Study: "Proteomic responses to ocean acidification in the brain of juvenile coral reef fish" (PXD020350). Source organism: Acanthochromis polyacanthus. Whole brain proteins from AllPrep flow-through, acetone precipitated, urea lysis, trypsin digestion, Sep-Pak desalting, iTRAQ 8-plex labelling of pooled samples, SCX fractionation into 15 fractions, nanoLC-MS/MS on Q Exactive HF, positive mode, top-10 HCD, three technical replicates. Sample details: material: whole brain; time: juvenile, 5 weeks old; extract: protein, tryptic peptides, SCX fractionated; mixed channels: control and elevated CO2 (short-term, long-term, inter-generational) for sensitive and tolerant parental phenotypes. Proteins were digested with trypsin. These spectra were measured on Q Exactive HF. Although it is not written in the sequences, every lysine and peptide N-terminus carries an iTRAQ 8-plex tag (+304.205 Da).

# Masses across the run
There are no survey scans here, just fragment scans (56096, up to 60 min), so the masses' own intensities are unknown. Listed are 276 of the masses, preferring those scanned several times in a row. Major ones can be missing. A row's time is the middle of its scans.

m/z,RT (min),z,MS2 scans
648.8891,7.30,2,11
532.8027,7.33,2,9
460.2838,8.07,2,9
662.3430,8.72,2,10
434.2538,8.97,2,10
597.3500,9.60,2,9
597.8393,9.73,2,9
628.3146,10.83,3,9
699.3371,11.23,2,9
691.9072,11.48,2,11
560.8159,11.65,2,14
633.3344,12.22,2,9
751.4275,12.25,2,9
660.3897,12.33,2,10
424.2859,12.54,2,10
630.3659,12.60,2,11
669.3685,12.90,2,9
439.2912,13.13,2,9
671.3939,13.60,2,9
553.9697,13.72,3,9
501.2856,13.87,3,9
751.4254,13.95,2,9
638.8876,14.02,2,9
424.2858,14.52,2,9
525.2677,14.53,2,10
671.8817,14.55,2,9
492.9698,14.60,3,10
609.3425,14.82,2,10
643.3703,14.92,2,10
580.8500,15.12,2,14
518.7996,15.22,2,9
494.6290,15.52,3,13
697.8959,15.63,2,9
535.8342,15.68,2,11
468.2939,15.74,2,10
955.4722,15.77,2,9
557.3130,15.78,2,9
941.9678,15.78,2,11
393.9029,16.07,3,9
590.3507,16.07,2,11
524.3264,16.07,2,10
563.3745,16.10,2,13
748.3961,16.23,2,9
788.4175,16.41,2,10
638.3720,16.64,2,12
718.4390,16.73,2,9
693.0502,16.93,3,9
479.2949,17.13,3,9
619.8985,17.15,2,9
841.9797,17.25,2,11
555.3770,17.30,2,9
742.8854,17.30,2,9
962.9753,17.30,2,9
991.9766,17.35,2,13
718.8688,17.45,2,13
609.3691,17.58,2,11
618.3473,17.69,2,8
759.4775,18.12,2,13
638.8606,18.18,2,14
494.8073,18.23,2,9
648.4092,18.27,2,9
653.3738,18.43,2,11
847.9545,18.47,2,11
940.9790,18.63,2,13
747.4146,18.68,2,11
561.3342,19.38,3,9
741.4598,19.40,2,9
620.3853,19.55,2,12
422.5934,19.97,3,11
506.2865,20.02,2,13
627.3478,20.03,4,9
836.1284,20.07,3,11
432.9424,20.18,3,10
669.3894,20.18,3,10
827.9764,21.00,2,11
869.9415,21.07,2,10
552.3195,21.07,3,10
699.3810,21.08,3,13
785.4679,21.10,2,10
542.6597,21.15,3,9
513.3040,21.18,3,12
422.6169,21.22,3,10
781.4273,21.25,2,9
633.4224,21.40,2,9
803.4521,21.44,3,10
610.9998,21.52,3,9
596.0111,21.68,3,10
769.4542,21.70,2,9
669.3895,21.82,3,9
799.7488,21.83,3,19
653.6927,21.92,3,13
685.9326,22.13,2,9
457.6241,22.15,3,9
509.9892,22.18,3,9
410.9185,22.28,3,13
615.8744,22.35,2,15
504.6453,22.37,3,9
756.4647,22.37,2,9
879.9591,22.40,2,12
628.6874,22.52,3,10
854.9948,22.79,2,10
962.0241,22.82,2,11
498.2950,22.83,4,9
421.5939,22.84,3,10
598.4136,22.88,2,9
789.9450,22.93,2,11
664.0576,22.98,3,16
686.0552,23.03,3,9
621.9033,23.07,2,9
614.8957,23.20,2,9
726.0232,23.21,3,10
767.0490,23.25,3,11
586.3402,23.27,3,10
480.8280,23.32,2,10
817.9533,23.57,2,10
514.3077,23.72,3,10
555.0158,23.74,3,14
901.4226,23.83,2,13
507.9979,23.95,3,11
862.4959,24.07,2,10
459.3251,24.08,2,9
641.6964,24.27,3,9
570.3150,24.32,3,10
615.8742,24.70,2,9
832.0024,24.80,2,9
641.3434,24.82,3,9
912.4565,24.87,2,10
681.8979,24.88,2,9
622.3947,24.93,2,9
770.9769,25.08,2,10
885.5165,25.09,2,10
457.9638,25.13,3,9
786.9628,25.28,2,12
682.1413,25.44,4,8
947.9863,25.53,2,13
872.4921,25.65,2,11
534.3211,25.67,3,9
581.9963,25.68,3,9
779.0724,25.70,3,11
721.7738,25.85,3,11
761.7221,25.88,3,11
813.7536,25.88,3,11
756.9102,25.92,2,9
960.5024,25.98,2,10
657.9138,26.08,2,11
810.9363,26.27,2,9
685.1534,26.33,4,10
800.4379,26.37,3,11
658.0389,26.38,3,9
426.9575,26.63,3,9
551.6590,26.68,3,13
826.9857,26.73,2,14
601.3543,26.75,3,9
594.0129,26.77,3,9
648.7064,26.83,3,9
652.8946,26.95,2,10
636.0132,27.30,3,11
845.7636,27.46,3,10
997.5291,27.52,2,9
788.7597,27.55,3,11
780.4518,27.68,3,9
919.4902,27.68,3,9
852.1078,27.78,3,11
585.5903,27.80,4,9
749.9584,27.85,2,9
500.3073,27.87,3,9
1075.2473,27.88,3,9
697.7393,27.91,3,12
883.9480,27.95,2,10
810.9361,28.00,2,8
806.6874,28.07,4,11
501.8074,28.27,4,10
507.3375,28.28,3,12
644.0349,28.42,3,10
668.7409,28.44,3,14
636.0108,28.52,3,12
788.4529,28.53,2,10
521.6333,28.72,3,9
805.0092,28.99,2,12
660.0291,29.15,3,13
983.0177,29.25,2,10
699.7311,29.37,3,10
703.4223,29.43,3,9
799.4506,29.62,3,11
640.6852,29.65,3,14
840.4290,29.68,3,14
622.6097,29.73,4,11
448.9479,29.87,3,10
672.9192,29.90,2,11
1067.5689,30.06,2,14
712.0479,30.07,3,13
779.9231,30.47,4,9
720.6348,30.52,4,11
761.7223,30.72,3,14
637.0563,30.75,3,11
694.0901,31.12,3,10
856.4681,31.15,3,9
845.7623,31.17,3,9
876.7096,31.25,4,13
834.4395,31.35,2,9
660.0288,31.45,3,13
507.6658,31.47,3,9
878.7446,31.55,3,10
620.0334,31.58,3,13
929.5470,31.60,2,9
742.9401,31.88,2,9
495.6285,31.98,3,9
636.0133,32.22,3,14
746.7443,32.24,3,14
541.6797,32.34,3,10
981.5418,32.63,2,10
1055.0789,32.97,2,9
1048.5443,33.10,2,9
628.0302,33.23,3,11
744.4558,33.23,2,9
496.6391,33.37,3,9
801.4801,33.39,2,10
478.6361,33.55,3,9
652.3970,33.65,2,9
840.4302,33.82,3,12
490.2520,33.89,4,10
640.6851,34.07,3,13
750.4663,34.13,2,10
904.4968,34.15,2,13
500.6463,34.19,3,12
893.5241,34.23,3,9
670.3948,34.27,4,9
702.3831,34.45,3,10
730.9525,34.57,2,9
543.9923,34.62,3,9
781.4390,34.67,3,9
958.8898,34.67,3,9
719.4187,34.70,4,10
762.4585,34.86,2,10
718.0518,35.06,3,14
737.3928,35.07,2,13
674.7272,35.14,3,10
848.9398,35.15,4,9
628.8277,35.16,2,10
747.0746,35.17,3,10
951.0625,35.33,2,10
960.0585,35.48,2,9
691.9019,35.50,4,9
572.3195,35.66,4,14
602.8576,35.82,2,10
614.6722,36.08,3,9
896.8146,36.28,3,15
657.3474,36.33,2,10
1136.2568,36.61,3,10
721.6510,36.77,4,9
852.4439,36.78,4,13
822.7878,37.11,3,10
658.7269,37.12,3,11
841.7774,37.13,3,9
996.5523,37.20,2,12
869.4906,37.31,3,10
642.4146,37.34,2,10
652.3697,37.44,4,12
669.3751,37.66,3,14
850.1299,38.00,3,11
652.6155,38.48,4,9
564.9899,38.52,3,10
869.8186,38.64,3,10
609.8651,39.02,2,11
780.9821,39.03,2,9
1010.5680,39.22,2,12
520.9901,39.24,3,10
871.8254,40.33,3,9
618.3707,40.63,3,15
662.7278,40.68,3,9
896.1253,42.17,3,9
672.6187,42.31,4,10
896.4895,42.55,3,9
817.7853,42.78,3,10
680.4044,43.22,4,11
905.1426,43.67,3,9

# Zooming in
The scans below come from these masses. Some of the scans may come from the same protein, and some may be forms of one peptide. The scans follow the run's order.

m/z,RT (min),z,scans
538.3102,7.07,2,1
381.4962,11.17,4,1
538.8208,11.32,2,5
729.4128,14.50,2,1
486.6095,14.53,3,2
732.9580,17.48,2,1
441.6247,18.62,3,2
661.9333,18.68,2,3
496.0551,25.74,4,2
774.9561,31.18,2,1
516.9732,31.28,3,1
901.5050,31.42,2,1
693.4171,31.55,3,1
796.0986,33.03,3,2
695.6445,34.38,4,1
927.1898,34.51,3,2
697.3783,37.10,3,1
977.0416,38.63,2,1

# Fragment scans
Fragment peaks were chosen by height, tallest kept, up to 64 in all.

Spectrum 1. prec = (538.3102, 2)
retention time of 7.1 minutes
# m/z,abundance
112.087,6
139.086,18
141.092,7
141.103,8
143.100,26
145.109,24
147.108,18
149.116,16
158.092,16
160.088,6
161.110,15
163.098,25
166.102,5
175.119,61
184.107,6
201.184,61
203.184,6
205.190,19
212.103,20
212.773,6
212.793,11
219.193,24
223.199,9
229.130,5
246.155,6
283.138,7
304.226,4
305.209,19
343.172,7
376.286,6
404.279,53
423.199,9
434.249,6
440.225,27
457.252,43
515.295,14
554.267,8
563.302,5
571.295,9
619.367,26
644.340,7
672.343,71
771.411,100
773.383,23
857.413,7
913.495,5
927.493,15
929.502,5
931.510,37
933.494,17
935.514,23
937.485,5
Interpreted peaks: 175.119 y1, 246.155 y2, 457.252 y4, 229.130 y4^2+, 571.295 y5, 672.343 y6, 404.279 b1, 619.367 b3, 158.092 y1-NH3, 343.172 y3-NH3, 440.225 y4-NH3, 554.267 y5-NH3, 376.286 a1, 283.138 internal PNA, 112.087 immonium R-NH3
Best hit: VTNPNAR
Certainty: 98%
Alternative assignments: none

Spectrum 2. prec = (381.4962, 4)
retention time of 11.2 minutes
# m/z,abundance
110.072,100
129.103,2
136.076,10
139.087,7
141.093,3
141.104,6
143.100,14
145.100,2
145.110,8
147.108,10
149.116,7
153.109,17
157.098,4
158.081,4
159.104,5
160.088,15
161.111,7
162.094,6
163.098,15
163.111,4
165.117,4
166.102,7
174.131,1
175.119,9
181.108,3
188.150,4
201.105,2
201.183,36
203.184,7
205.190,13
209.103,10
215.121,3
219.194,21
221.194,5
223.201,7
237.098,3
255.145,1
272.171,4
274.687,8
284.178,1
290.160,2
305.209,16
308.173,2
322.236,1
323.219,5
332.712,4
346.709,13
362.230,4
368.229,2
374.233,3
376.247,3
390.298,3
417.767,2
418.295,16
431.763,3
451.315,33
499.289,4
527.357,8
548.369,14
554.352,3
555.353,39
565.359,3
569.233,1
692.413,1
Interpreted peaks: 451.315 y1, 548.369 y2, 274.687 y2^2+, 418.295 b1, 555.353 b2, 692.413 b3, 346.709 b3^2+, 431.763 b5^2+, 390.298 a1, 527.357 a2, 181.108 internal HA-CO, 209.103 internal HA, 308.173 internal HAV, 110.072 immonium H, 305.209 tag ion
Best hit: LHHAVIPK
Certainty: 99%
Alternative assignments: none

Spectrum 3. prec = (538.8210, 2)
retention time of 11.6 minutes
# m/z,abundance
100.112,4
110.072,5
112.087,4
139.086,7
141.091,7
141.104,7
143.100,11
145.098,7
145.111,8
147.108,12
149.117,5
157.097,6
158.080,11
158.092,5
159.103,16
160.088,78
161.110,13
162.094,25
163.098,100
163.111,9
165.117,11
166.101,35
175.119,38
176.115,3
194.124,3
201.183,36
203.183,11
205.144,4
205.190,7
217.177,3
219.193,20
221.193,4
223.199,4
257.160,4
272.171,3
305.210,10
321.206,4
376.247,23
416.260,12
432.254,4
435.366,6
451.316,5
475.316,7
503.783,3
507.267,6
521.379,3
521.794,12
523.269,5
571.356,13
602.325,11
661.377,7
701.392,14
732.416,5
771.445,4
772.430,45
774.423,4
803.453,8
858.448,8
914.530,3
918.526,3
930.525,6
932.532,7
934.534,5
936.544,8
Interpreted peaks: 175.119 y1, 416.260 y4, 602.325 y6, 701.392 y7, 376.247 b1, 475.316 b2, 661.377 b4, 732.416 b5, 803.453 b6, 158.092 y1-NH3, 257.160 y2-NH3, 112.087 immonium R-NH3, 305.210 tag ion
Best hit: AVGEAAVR
Certainty: 99%
Alternative assignments: none

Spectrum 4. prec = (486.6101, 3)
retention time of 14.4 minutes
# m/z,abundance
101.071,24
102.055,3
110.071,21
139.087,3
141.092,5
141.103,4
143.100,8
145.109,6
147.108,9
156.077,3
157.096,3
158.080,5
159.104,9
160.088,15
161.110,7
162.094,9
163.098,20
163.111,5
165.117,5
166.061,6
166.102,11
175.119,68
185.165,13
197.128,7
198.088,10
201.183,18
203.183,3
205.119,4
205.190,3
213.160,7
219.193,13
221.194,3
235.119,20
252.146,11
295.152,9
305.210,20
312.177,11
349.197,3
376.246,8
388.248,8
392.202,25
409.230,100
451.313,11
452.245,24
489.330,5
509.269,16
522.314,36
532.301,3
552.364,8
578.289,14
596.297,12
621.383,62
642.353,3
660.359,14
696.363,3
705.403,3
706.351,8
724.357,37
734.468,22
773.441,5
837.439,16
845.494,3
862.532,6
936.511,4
Interpreted peaks: 175.119 y1, 312.177 y2, 409.230 y3, 205.119 y3^2+, 522.314 y4, 621.383 y5, 734.468 y6, 862.532 y7, 452.245 b1, 509.269 b2, 596.297 b3, 724.357 b4, 837.439 b5, 936.511 b6, 642.353 b9^2+, 295.152 y2-NH3, 392.202 y3-NH3, 845.494 y7-NH3, 532.301 b3-CH4SO, 578.289 b3-H2O, 660.359 b4-CH4SO, 706.351 b4-H2O, 773.441 b5-CH4SO, 696.363 a4, 185.165 internal IV-CO, 213.160 internal IV, 235.119 internal PH, 101.071 immonium Q, 110.071 immonium H, 305.210 tag ion
Best hit: M[Oxidation]GSQIVIPHR
Certainty: 99%
Alternative assignments: none

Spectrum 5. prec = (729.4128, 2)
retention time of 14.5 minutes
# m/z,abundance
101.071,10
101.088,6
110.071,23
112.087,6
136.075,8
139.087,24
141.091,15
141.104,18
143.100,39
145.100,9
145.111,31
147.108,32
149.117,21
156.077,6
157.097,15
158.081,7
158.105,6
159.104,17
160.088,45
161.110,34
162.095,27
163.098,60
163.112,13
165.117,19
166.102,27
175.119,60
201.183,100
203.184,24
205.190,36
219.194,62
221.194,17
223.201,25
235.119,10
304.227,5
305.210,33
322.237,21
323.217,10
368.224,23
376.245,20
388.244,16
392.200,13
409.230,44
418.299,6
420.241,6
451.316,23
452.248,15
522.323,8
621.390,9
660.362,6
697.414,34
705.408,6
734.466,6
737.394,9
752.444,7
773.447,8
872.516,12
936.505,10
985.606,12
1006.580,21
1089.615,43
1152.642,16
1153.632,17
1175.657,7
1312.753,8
Same neutral mass as scan 4, in a different charge state and at about the same time. Recurring here: scan 4's b1, b6, y1, y3, y4, y5 and y6.
Interpreted peaks: 175.119 y1, 409.230 y3, 522.323 y4, 621.390 y5, 734.466 y6, 1006.580 y9, 452.248 b1, 936.505 b6, 392.200 y3-NH3, 660.362 b4-CH4SO, 773.447 b5-CH4SO, 872.516 b6-CH4SO, 697.414 precursor-CH4SO^2+, 101.071 immonium Q, 110.071 immonium H, 112.087 immonium R-NH3, 305.210 tag ion
Best hit: M[Oxidation]GSQIVIPHR
Certainty: 99%
Alternative assignments: none

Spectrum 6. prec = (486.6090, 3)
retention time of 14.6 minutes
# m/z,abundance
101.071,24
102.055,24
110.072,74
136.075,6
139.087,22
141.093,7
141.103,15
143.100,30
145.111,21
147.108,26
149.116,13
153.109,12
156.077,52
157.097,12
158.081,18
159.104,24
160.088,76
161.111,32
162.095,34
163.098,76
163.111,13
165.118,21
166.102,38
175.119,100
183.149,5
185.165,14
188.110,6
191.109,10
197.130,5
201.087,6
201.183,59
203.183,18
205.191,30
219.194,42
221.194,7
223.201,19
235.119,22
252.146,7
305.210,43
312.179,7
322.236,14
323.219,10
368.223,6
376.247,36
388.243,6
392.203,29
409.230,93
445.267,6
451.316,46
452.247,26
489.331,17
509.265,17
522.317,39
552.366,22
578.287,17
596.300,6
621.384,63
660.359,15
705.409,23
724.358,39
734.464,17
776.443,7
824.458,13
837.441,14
The same precursor as scan 4 and at about the same time. The peaks in common include that scan's b4, b5, y1, y2, y3, y4, y5 and y6.
Interpreted peaks: 175.119 y1, 312.179 y2, 409.230 y3, 522.317 y4, 621.384 y5, 734.464 y6, 452.247 b1, 509.265 b2, 596.300 b3, 724.358 b4, 837.441 b5, 392.203 y3-NH3, 445.267 b2-CH4SO, 578.287 b3-H2O, 660.359 b4-CH4SO, 101.071 immonium Q, 110.072 immonium H, 305.210 tag ion
Best hit: M[Oxidation]GSQIVIPHR
Certainty: 99%
Alternative assignments: none

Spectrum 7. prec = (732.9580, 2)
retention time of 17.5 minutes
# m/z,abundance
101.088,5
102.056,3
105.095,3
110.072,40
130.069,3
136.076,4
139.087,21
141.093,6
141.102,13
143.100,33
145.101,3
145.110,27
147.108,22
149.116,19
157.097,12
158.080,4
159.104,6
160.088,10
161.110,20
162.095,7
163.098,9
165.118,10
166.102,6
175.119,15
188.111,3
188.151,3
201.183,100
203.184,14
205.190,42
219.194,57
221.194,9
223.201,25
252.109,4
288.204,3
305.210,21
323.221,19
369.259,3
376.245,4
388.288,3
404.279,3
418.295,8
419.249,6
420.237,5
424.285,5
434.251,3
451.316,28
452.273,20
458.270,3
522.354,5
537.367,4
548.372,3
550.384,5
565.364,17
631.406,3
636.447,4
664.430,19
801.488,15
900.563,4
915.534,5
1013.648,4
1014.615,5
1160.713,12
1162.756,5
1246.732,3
Interpreted peaks: 451.316 y1, 550.384 y2, 900.563 y5, 1013.648 y6, 452.273 b1, 565.364 b2, 664.430 b3, 801.488 b4, 915.534 b5, 458.270 b5^2+, 1014.615 b6, 424.285 a1, 537.367 a2, 636.447 a3, 110.072 immonium H, 305.210 tag ion
Best hit: FLVHNVK
Certainty: 99%
Alternative assignments: none

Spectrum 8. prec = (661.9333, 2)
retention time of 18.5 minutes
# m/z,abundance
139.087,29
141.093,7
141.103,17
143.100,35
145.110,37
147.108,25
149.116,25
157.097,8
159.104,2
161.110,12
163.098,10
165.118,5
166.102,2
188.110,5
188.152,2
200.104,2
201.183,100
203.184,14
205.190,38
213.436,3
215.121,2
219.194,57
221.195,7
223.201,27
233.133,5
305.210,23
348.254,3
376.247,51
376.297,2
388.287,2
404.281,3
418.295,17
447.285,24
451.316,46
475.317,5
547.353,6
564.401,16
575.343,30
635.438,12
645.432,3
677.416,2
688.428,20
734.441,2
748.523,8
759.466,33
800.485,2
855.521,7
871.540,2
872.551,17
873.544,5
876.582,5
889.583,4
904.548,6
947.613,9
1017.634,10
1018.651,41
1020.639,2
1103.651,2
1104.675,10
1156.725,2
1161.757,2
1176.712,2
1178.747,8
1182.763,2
Interpreted peaks: 451.316 y1, 564.401 y2, 635.438 y3, 748.523 y4, 876.582 y5, 947.613 y6, 376.247 b1, 447.285 b2, 575.343 b3, 688.428 b4, 759.466 b5, 872.551 b6, 855.521 b6-NH3, 348.254 a1, 547.353 a3, 305.210 tag ion
Best hit: AAQLAIK
Certainty: 99%
Alternative assignments: none

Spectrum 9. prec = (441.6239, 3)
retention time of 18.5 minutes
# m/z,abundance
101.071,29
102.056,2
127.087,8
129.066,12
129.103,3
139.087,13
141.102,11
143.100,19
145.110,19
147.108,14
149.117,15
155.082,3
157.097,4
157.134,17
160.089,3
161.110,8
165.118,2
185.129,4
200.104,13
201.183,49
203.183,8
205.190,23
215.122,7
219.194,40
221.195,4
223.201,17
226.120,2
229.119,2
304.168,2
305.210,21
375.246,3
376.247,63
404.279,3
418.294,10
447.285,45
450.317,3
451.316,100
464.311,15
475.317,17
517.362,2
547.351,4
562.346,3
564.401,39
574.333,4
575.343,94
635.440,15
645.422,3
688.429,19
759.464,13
The same neutral mass as scan 8, in a different charge state and at about the same time. Shared peaks include that scan's b1, b2, b3, b4, b5, y1, y2 and y3.
Interpreted peaks: 451.316 y1, 564.401 y2, 635.440 y3, 376.247 b1, 447.285 b2, 575.343 b3, 688.429 b4, 759.464 b5, 547.351 a3, 157.134 internal LA-CO, 185.129 internal LA, 200.104 internal AQ, 101.071 immonium Q, 305.210 tag ion
Best hit: AAQLAIK
Certainty: 99%
Alternative assignments: none

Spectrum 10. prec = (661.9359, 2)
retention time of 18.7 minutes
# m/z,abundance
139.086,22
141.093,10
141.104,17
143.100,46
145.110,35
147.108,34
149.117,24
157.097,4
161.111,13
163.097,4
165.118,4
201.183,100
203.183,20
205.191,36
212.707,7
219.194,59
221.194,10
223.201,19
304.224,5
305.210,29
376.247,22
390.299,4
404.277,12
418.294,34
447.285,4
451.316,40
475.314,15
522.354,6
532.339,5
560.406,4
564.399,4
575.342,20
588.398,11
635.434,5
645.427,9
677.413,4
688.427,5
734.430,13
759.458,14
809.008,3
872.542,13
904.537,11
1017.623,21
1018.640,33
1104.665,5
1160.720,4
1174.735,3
Same precursor as scan 8 and at about the same time. Shared peaks include scan 8's b2, b3, b4, b5, b6, y1, y2 and y3.
Interpreted peaks: 451.316 y1, 564.399 y2, 635.434 y3, 376.247 b1, 447.285 b2, 575.342 b3, 688.427 b4, 759.458 b5, 872.542 b6, 305.210 tag ion
Best hit: AAQLAIK
Certainty: 98%
Alternative assignments: none

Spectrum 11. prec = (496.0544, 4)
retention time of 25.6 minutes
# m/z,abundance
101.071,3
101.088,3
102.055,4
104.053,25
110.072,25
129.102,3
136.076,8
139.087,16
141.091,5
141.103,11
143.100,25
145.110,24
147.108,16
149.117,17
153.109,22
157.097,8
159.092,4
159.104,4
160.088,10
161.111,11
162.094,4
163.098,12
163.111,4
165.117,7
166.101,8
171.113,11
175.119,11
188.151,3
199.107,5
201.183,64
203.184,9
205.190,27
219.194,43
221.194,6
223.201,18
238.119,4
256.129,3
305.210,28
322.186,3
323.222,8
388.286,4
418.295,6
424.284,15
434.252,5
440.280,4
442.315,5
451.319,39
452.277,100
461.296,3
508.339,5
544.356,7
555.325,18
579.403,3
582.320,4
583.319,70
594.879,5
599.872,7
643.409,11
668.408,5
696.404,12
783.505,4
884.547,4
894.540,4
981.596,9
Interpreted peaks: 451.319 y1, 442.315 y2^2+, 544.356 y4^2+, 594.879 y5^2+, 643.409 y6^2+, 452.277 b1, 583.319 b2, 696.404 b3, 424.284 a1, 555.325 a2, 668.408 a3, 238.119 internal PTG-H2O, 256.129 internal PTG, 104.053 immonium M, 305.210 tag ion
Best hit: FMLPTGFKK
Certainty: 99%
Alternative assignments: none

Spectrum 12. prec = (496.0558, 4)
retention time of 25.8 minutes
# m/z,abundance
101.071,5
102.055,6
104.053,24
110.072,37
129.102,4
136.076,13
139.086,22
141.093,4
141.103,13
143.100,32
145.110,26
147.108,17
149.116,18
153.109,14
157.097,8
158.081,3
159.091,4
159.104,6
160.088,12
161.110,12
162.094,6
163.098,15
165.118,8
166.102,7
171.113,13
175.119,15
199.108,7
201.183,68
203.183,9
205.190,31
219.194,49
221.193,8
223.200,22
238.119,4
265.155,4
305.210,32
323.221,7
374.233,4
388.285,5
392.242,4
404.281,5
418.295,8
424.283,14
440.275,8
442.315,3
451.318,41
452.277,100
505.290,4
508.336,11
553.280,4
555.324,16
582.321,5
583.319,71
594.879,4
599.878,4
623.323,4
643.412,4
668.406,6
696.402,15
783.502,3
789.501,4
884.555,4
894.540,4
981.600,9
The same precursor as scan 11 and at about the same time. Shared peaks include that scan's b1, b2, b3, y1, y2^2+, y5^2+ and y6^2+.
Interpreted peaks: 451.318 y1, 442.315 y2^2+, 594.879 y5^2+, 643.412 y6^2+, 452.277 b1, 583.319 b2, 696.402 b3, 424.283 a1, 555.324 a2, 668.406 a3, 104.053 immonium M, 305.210 tag ion
Best hit: FMLPTGFKK
Certainty: 99%
Alternative assignments: none

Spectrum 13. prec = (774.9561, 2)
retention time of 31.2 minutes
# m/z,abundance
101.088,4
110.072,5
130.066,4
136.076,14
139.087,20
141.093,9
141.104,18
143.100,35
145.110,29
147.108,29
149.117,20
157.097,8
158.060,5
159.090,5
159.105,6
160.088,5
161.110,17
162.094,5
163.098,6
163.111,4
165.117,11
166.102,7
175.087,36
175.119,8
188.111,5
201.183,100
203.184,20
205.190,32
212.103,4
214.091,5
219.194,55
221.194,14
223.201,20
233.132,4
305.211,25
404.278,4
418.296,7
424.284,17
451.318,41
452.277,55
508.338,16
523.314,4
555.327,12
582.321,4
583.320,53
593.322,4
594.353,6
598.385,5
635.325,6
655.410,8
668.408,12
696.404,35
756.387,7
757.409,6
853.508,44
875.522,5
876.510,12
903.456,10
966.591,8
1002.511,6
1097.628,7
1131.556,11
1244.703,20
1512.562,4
Relative to scan 11, the neutral mass is about 432.29 Da lighter. Shared peaks include that scan's b1, b2, b3 and y1.
Interpreted peaks: 451.318 y1, 598.385 y2, 655.410 y3, 853.508 y5, 966.591 y6, 1097.628 y7, 452.277 b1, 583.320 b2, 696.404 b3, 424.284 a1, 555.327 a2, 668.408 a3, 305.211 tag ion
Best hit: FMLPTGFK
Certainty: 99%
Alternative assignments: none

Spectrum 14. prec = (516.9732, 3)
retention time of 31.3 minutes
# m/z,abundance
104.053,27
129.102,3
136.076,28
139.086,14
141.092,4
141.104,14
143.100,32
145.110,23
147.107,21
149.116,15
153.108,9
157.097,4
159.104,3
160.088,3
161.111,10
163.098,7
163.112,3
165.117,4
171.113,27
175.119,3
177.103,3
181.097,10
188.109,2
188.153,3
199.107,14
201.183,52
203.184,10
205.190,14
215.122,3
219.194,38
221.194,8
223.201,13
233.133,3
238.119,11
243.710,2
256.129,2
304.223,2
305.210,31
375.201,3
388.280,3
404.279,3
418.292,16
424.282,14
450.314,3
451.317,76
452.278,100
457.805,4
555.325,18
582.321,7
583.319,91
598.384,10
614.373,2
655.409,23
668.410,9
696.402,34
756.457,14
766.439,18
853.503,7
The same neutral mass as scan 13, at another charge and at about the same time. Recurring here: scan 13's b1, b2, b3, y1, y2, y3 and y5.
Interpreted peaks: 451.317 y1, 598.384 y2, 655.409 y3, 756.457 y4, 853.503 y5, 452.278 b1, 583.319 b2, 696.402 b3, 424.282 a1, 555.325 a2, 668.410 a3, 171.113 internal PT-CO, 181.097 internal PT-H2O, 199.107 internal PT, 238.119 internal PTG-H2O, 256.129 internal PTG, 104.053 immonium M, 305.210 tag ion
Best hit: FMLPTGFK
Certainty: 99%
Alternative assignments: none

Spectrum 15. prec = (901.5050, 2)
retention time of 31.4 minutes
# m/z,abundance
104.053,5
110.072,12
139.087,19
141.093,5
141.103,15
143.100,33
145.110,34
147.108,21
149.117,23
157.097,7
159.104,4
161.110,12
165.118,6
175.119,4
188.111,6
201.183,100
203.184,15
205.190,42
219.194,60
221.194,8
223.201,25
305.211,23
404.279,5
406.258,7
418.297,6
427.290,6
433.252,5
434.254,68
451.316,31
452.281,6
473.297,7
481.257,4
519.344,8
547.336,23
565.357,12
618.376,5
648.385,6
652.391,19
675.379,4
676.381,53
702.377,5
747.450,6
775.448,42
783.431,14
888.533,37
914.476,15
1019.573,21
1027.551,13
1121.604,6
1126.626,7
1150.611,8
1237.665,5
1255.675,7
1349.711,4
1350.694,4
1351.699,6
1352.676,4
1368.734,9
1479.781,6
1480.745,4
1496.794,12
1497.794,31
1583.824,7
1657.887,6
Interpreted peaks: 451.316 y1, 565.357 y2, 652.391 y3, 783.431 y4, 914.476 y5, 1027.551 y6, 1126.626 y7, 1255.675 y8, 1368.734 y9, 434.254 b1, 547.336 b2, 676.381 b3, 775.448 b4, 888.533 b5, 1019.573 b6, 1150.611 b7, 1351.699 b9, 406.258 a1, 519.344 a2, 648.385 a3, 747.450 a4, 104.053 immonium M, 305.211 tag ion
Best hit: ELEVLMMSNK
Certainty: 99%
Alternative assignments: none

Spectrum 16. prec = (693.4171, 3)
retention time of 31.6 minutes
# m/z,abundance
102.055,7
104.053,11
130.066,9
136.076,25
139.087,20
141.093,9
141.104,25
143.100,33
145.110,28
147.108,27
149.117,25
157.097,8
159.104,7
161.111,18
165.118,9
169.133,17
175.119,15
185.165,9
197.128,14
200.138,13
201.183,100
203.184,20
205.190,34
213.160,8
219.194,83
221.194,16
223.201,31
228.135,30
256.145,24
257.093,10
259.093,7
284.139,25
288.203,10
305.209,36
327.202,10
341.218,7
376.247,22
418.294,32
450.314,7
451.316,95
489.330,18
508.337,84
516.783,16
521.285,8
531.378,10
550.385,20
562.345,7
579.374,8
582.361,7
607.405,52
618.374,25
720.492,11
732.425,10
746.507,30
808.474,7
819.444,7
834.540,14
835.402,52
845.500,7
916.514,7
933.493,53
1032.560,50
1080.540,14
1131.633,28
Interpreted peaks: 451.316 y1, 508.337 y2, 607.405 y3, 720.492 y4, 834.540 y5, 376.247 b1, 489.330 b2, 618.374 b3, 732.425 b4, 819.444 b5, 933.493 b6, 1032.560 b7, 1131.633 b8, 327.202 internal VIN, 341.218 internal INL, 102.055 immonium E, 305.209 tag ion
Best hit: ALENSNVVINLVGK
Certainty: 99%
Alternative assignments: none

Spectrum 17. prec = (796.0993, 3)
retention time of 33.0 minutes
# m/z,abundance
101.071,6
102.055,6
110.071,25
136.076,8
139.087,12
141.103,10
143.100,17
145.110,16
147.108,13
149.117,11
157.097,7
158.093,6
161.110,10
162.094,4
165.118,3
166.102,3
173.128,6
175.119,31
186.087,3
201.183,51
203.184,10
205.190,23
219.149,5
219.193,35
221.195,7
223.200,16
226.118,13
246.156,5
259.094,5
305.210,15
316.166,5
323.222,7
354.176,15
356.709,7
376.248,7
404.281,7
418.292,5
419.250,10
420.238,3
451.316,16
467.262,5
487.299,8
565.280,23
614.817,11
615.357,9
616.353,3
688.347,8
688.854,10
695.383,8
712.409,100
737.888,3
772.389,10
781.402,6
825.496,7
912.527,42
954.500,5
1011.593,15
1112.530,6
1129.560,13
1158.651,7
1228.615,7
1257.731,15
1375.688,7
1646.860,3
Interpreted peaks: 175.119 y1, 246.156 y2, 487.299 y4, 615.357 y5, 712.409 y6, 356.709 y6^2+, 825.496 y7, 912.527 y8, 1011.593 y9, 1257.731 y11, 1129.560 b6, 565.280 b6^2+, 1228.615 b7, 614.817 b7^2+, 1375.688 b8, 688.347 b8^2+, 737.888 b9^2+, 781.402 b10^2+, 158.093 y1-NH3, 695.383 y6-NH3, 1112.530 b6-NH3, 772.389 b10-H2O^2+, 226.118 internal PQ, 354.176 internal PQQ, 467.262 internal IPQQ, 101.071 immonium Q, 102.055 immonium E, 136.076 immonium Y, 305.210 tag ion, 688.854 b8^2+ 13C
Best hit: NYRFEDVFVSIPQQIAR
Certainty: 99%
Alternative assignments: none

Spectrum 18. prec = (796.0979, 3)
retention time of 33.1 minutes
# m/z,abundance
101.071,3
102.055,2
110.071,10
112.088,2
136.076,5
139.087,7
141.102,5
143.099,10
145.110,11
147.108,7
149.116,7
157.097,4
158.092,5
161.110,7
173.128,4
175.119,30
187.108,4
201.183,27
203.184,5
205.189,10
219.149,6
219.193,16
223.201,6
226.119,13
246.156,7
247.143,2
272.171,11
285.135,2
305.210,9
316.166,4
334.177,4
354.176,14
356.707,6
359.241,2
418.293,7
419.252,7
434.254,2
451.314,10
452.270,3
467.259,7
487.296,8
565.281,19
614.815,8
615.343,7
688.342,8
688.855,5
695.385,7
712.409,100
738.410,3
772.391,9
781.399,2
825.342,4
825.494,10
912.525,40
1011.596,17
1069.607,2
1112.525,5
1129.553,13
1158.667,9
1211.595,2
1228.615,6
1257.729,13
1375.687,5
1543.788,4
Same precursor as scan 17 and at about the same time. Recurring here: that scan's y2, y4, y6, y6^2+, y7, y8, y9 and y11.
Interpreted peaks: 175.119 y1, 246.156 y2, 359.241 y3, 487.296 y4, 712.409 y6, 356.707 y6^2+, 825.494 y7, 912.525 y8, 1011.596 y9, 1158.667 y10, 1257.729 y11, 419.252 b1, 738.410 b3, 1129.553 b6, 565.281 b6^2+, 1228.615 b7, 614.815 b7^2+, 1375.687 b8, 688.342 b8^2+, 781.399 b10^2+, 158.092 y1-NH3, 695.385 y6-NH3, 1112.525 b6-NH3, 1211.595 b7-NH3, 1543.788 b10-H2O, 772.391 b10-H2O^2+, 187.108 internal VS, 219.149 internal VF-CO, 226.119 internal PQ, 247.143 internal VF, 316.166 internal FVS-H2O, 334.177 internal FVS, 354.176 internal PQQ, 467.259 internal IPQQ, 101.071 immonium Q, 102.055 immonium E, 112.088 immonium R-NH3, 136.076 immonium Y, 305.210 tag ion
Best hit: NYRFEDVFVSIPQQIAR
Certainty: 99%
Alternative assignments: none

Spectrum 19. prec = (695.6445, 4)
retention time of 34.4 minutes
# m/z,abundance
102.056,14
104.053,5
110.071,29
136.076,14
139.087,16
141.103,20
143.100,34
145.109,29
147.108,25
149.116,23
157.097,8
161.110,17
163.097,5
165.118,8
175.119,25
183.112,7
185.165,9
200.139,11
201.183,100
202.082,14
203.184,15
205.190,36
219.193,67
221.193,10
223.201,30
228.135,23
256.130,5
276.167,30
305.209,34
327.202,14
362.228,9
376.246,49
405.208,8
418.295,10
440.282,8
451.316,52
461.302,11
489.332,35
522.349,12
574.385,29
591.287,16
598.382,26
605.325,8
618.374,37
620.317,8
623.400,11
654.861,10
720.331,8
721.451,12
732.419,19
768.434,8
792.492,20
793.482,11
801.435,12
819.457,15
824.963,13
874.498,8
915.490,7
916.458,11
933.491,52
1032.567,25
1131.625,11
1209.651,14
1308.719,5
Against scan 16, this peptide measures about 701.32 Da heavier. Recurring here: that scan's b1, b2, b3, b4, b5, b6, b7 and b8. Shifted by that mass: scan 16's y2 to 1209.651 (y7 here), y3 to 1308.719 (y8 here).
Interpreted peaks: 175.119 y1, 276.167 y2, 405.208 y3, 591.287 y4, 720.331 y5, 1209.651 y7, 605.325 y7^2+, 1308.719 y8, 654.861 y8^2+, 768.434 y10^2+, 824.963 y11^2+, 874.498 y12^2+, 376.246 b1, 489.332 b2, 618.374 b3, 732.419 b4, 819.457 b5, 933.491 b6, 1032.567 b7, 1131.625 b8, 801.435 b5-H2O, 915.490 b6-H2O, 916.458 b6-NH3, 327.202 internal VIN, 102.056 immonium E, 305.209 tag ion
Best hit: ALENSNVVINLVGKEWETR
Certainty: 99%
Alternative assignments: none

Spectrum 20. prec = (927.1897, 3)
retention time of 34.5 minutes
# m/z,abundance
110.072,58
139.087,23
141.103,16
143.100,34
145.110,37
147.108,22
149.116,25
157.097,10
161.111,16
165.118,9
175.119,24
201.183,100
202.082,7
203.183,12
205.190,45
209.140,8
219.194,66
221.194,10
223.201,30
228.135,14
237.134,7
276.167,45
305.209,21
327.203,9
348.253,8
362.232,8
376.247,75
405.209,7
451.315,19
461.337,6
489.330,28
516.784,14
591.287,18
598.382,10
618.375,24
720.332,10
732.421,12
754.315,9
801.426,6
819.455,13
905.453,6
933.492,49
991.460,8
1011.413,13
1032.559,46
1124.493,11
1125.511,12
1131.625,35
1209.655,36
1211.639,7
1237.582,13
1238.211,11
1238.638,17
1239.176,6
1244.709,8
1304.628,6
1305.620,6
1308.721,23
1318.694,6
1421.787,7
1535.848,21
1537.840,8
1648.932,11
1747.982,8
The same neutral mass as scan 19, in a different charge state and at about the same time. Recurring here: that scan's b8, y1, y2, y3, y4, y5, y7 and y8.
Interpreted peaks: 175.119 y1, 276.167 y2, 405.209 y3, 591.287 y4, 720.332 y5, 1209.655 y7, 1308.721 y8, 1421.787 y9, 1535.848 y10, 1648.932 y11, 1747.982 y12, 376.247 b1, 489.330 b2, 618.375 b3, 732.421 b4, 819.455 b5, 933.492 b6, 1032.559 b7, 1131.625 b8, 1244.709 b9, 348.253 a1, 461.337 a2, 157.097 internal VG, 202.082 internal NS, 228.135 internal IN, 327.203 internal VIN
Best hit: ALENSNVVINLVGKEWETR
Certainty: 99%
Alternative assignments: none

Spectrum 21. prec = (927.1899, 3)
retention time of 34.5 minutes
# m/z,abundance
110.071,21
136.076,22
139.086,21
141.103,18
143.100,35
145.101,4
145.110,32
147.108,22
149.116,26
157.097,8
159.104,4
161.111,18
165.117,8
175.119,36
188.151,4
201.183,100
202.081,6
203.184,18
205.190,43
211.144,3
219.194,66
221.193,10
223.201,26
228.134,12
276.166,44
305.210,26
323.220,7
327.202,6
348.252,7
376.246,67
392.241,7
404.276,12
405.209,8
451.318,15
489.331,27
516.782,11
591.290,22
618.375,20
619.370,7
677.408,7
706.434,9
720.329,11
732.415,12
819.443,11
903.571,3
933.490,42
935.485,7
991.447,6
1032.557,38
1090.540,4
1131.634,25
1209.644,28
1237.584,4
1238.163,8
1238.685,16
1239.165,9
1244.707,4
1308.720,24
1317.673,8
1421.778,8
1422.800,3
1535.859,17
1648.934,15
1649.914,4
Same precursor as scan 20 and at about the same time. Shared peaks include that scan's y3, y4, y5, y7, y8, y9, y10 and y11.
Interpreted peaks: 175.119 y1, 276.166 y2, 405.209 y3, 591.290 y4, 720.329 y5, 1209.644 y7, 1308.720 y8, 1421.778 y9, 1535.859 y10, 1648.934 y11, 376.246 b1, 489.331 b2, 618.375 b3, 732.415 b4, 819.443 b5, 933.490 b6, 1032.557 b7, 1131.634 b8, 1244.707 b9, 348.252 a1, 327.202 internal VIN, 619.370 internal GKE, 305.210 tag ion
Best hit: ALENSNVVINLVGKEWETR
Certainty: 99%
Alternative assignments: none

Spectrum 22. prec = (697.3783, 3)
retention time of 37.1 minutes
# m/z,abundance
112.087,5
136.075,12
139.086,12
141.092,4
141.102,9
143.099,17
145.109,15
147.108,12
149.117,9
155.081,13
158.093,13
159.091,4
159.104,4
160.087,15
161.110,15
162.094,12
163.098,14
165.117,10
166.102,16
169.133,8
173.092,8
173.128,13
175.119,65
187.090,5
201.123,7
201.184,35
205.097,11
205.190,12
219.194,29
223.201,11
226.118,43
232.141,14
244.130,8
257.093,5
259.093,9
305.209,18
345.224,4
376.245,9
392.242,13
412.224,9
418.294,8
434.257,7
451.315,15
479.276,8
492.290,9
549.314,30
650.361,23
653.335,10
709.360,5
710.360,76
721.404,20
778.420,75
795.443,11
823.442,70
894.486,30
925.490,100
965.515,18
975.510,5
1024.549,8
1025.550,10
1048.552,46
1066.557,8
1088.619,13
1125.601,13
Interpreted peaks: 175.119 y1, 232.141 y2, 345.224 y3, 492.290 y4, 549.314 y5, 650.361 y6, 721.404 y7, 778.420 y8, 925.490 y9, 1024.549 y10, 1125.601 y11, 392.242 b1, 479.276 b2, 653.335 b4, 710.360 b5, 823.442 b6, 894.486 b7, 965.515 b8, 1066.557 b9, 158.093 y1-NH3, 1048.552 b9-H2O, 155.081 internal AT-H2O, 173.092 internal AT, 173.128 internal TV-CO, 201.123 internal TV, 205.097 internal FG, 226.118 internal AAT-H2O, 244.130 internal AAT, 112.087 immonium R-NH3, 305.209 tag ion, 1025.550 y10 13C
Best hit: SSSSGIAATVFGATGFLGR
Certainty: 99%
Alternative assignments: none

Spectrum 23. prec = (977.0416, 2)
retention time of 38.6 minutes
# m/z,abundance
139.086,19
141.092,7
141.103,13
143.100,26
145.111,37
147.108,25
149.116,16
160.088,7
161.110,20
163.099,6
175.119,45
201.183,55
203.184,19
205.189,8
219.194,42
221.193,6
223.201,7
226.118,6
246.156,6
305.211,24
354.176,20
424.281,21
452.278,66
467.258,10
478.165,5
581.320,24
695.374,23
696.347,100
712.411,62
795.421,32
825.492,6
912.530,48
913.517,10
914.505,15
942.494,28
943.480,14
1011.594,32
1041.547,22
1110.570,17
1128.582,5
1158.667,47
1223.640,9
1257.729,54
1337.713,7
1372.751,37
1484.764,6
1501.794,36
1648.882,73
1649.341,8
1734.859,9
Relative to scan 18, the neutral mass is about 433.20 Da lighter. Recurring here: that scan's y1, y2, y6, y7, y8, y9, y10 and y11. Moved by the same mass: scan 18's b6 to 696.347 (b3 here), b7 to 795.421 (b4 here), b8 to 942.494 (b5 here).
Interpreted peaks: 175.119 y1, 246.156 y2, 712.411 y6, 825.492 y7, 912.530 y8, 1011.594 y9, 1158.667 y10, 1257.729 y11, 1372.751 y12, 1501.794 y13, 452.278 b1, 581.320 b2, 696.347 b3, 795.421 b4, 942.494 b5, 1041.547 b6, 1128.582 b7, 695.374 y6-NH3, 1484.764 y13-NH3, 1110.570 b7-H2O, 1223.640 b8-H2O, 424.281 a1, 226.118 internal PQ, 354.176 internal PQQ, 467.258 internal IPQQ, 305.211 tag ion
Best hit: FEDVFVSIPQQIAR
Certainty: 99%
Alternative assignments: none

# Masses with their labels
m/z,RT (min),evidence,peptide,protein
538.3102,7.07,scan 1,VTNPNAR,60S ribosomal protein L32 (A0A3Q1G927)
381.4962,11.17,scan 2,LHHAVIPK,"NADH dehydrogenase [ubiquinone] 1 alpha subcomplex subunit 9, mitochondrial (A0A3Q1EFK6)"
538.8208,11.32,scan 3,AVGEAAVR,"NADH dehydrogenase [ubiquinone] 1 alpha subcomplex subunit 9, mitochondrial (A0A3Q1EFK6)"
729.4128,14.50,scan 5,M[Oxidation]GSQIVIPHR,"NADH dehydrogenase [ubiquinone] 1 alpha subcomplex subunit 9, mitochondrial (A0A3Q1EFK6)"
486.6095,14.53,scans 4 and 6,M[Oxidation]GSQIVIPHR,"NADH dehydrogenase [ubiquinone] 1 alpha subcomplex subunit 9, mitochondrial (A0A3Q1EFK6)"
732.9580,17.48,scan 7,FLVHNVK,60S ribosomal protein L32 (A0A3Q1G927)
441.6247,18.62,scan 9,AAQLAIK,60S ribosomal protein L32 (A0A3Q1G927)
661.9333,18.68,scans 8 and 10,AAQLAIK,60S ribosomal protein L32 (A0A3Q1G927)
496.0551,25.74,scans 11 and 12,FMLPTGFKK,60S ribosomal protein L32 (A0A3Q1G927)
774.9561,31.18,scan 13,FMLPTGFK,60S ribosomal protein L32 (A0A3Q1G927)
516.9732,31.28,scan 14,FMLPTGFK,60S ribosomal protein L32 (A0A3Q1G927)
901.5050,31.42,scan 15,ELEVLMMSNK,60S ribosomal protein L32 (A0A3Q1G927)
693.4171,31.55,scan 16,ALENSNVVINLVGK,"NADH dehydrogenase [ubiquinone] 1 alpha subcomplex subunit 9, mitochondrial (A0A3Q1EFK6)"
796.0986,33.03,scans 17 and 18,NYRFEDVFVSIPQQIAR,"NADH dehydrogenase [ubiquinone] 1 alpha subcomplex subunit 9, mitochondrial (A0A3Q1EFK6)"
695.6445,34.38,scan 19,ALENSNVVINLVGKEWETR,"NADH dehydrogenase [ubiquinone] 1 alpha subcomplex subunit 9, mitochondrial (A0A3Q1EFK6)"
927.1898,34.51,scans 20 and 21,ALENSNVVINLVGKEWETR,"NADH dehydrogenase [ubiquinone] 1 alpha subcomplex subunit 9, mitochondrial (A0A3Q1EFK6)"
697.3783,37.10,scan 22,SSSSGIAATVFGATGFLGR,"NADH dehydrogenase [ubiquinone] 1 alpha subcomplex subunit 9, mitochondrial (A0A3Q1EFK6)"
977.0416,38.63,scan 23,FEDVFVSIPQQIAR,"NADH dehydrogenase [ubiquinone] 1 alpha subcomplex subunit 9, mitochondrial (A0A3Q1EFK6)"

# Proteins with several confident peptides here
- Scans 1, 7, 8, 9, 10, 11, 12, 13, 14 and 15: 6 peptides of 60S ribosomal protein L32 (A0A3Q1G927). These scans cover residues 68-93 and 115-128 of its 135 residues.
- Scans 2, 3, 4, 5, 6, 16, 17, 18, 19, 20, 21, 22 and 23: 8 peptides of NADH dehydrogenase [ubiquinone] 1 alpha subcomplex subunit 9, mitochondrial (A0A3Q1EFK6). These scans cover residues 39-46, 52-70, 79-88, 122-157 and 188-195 of its 381 residues.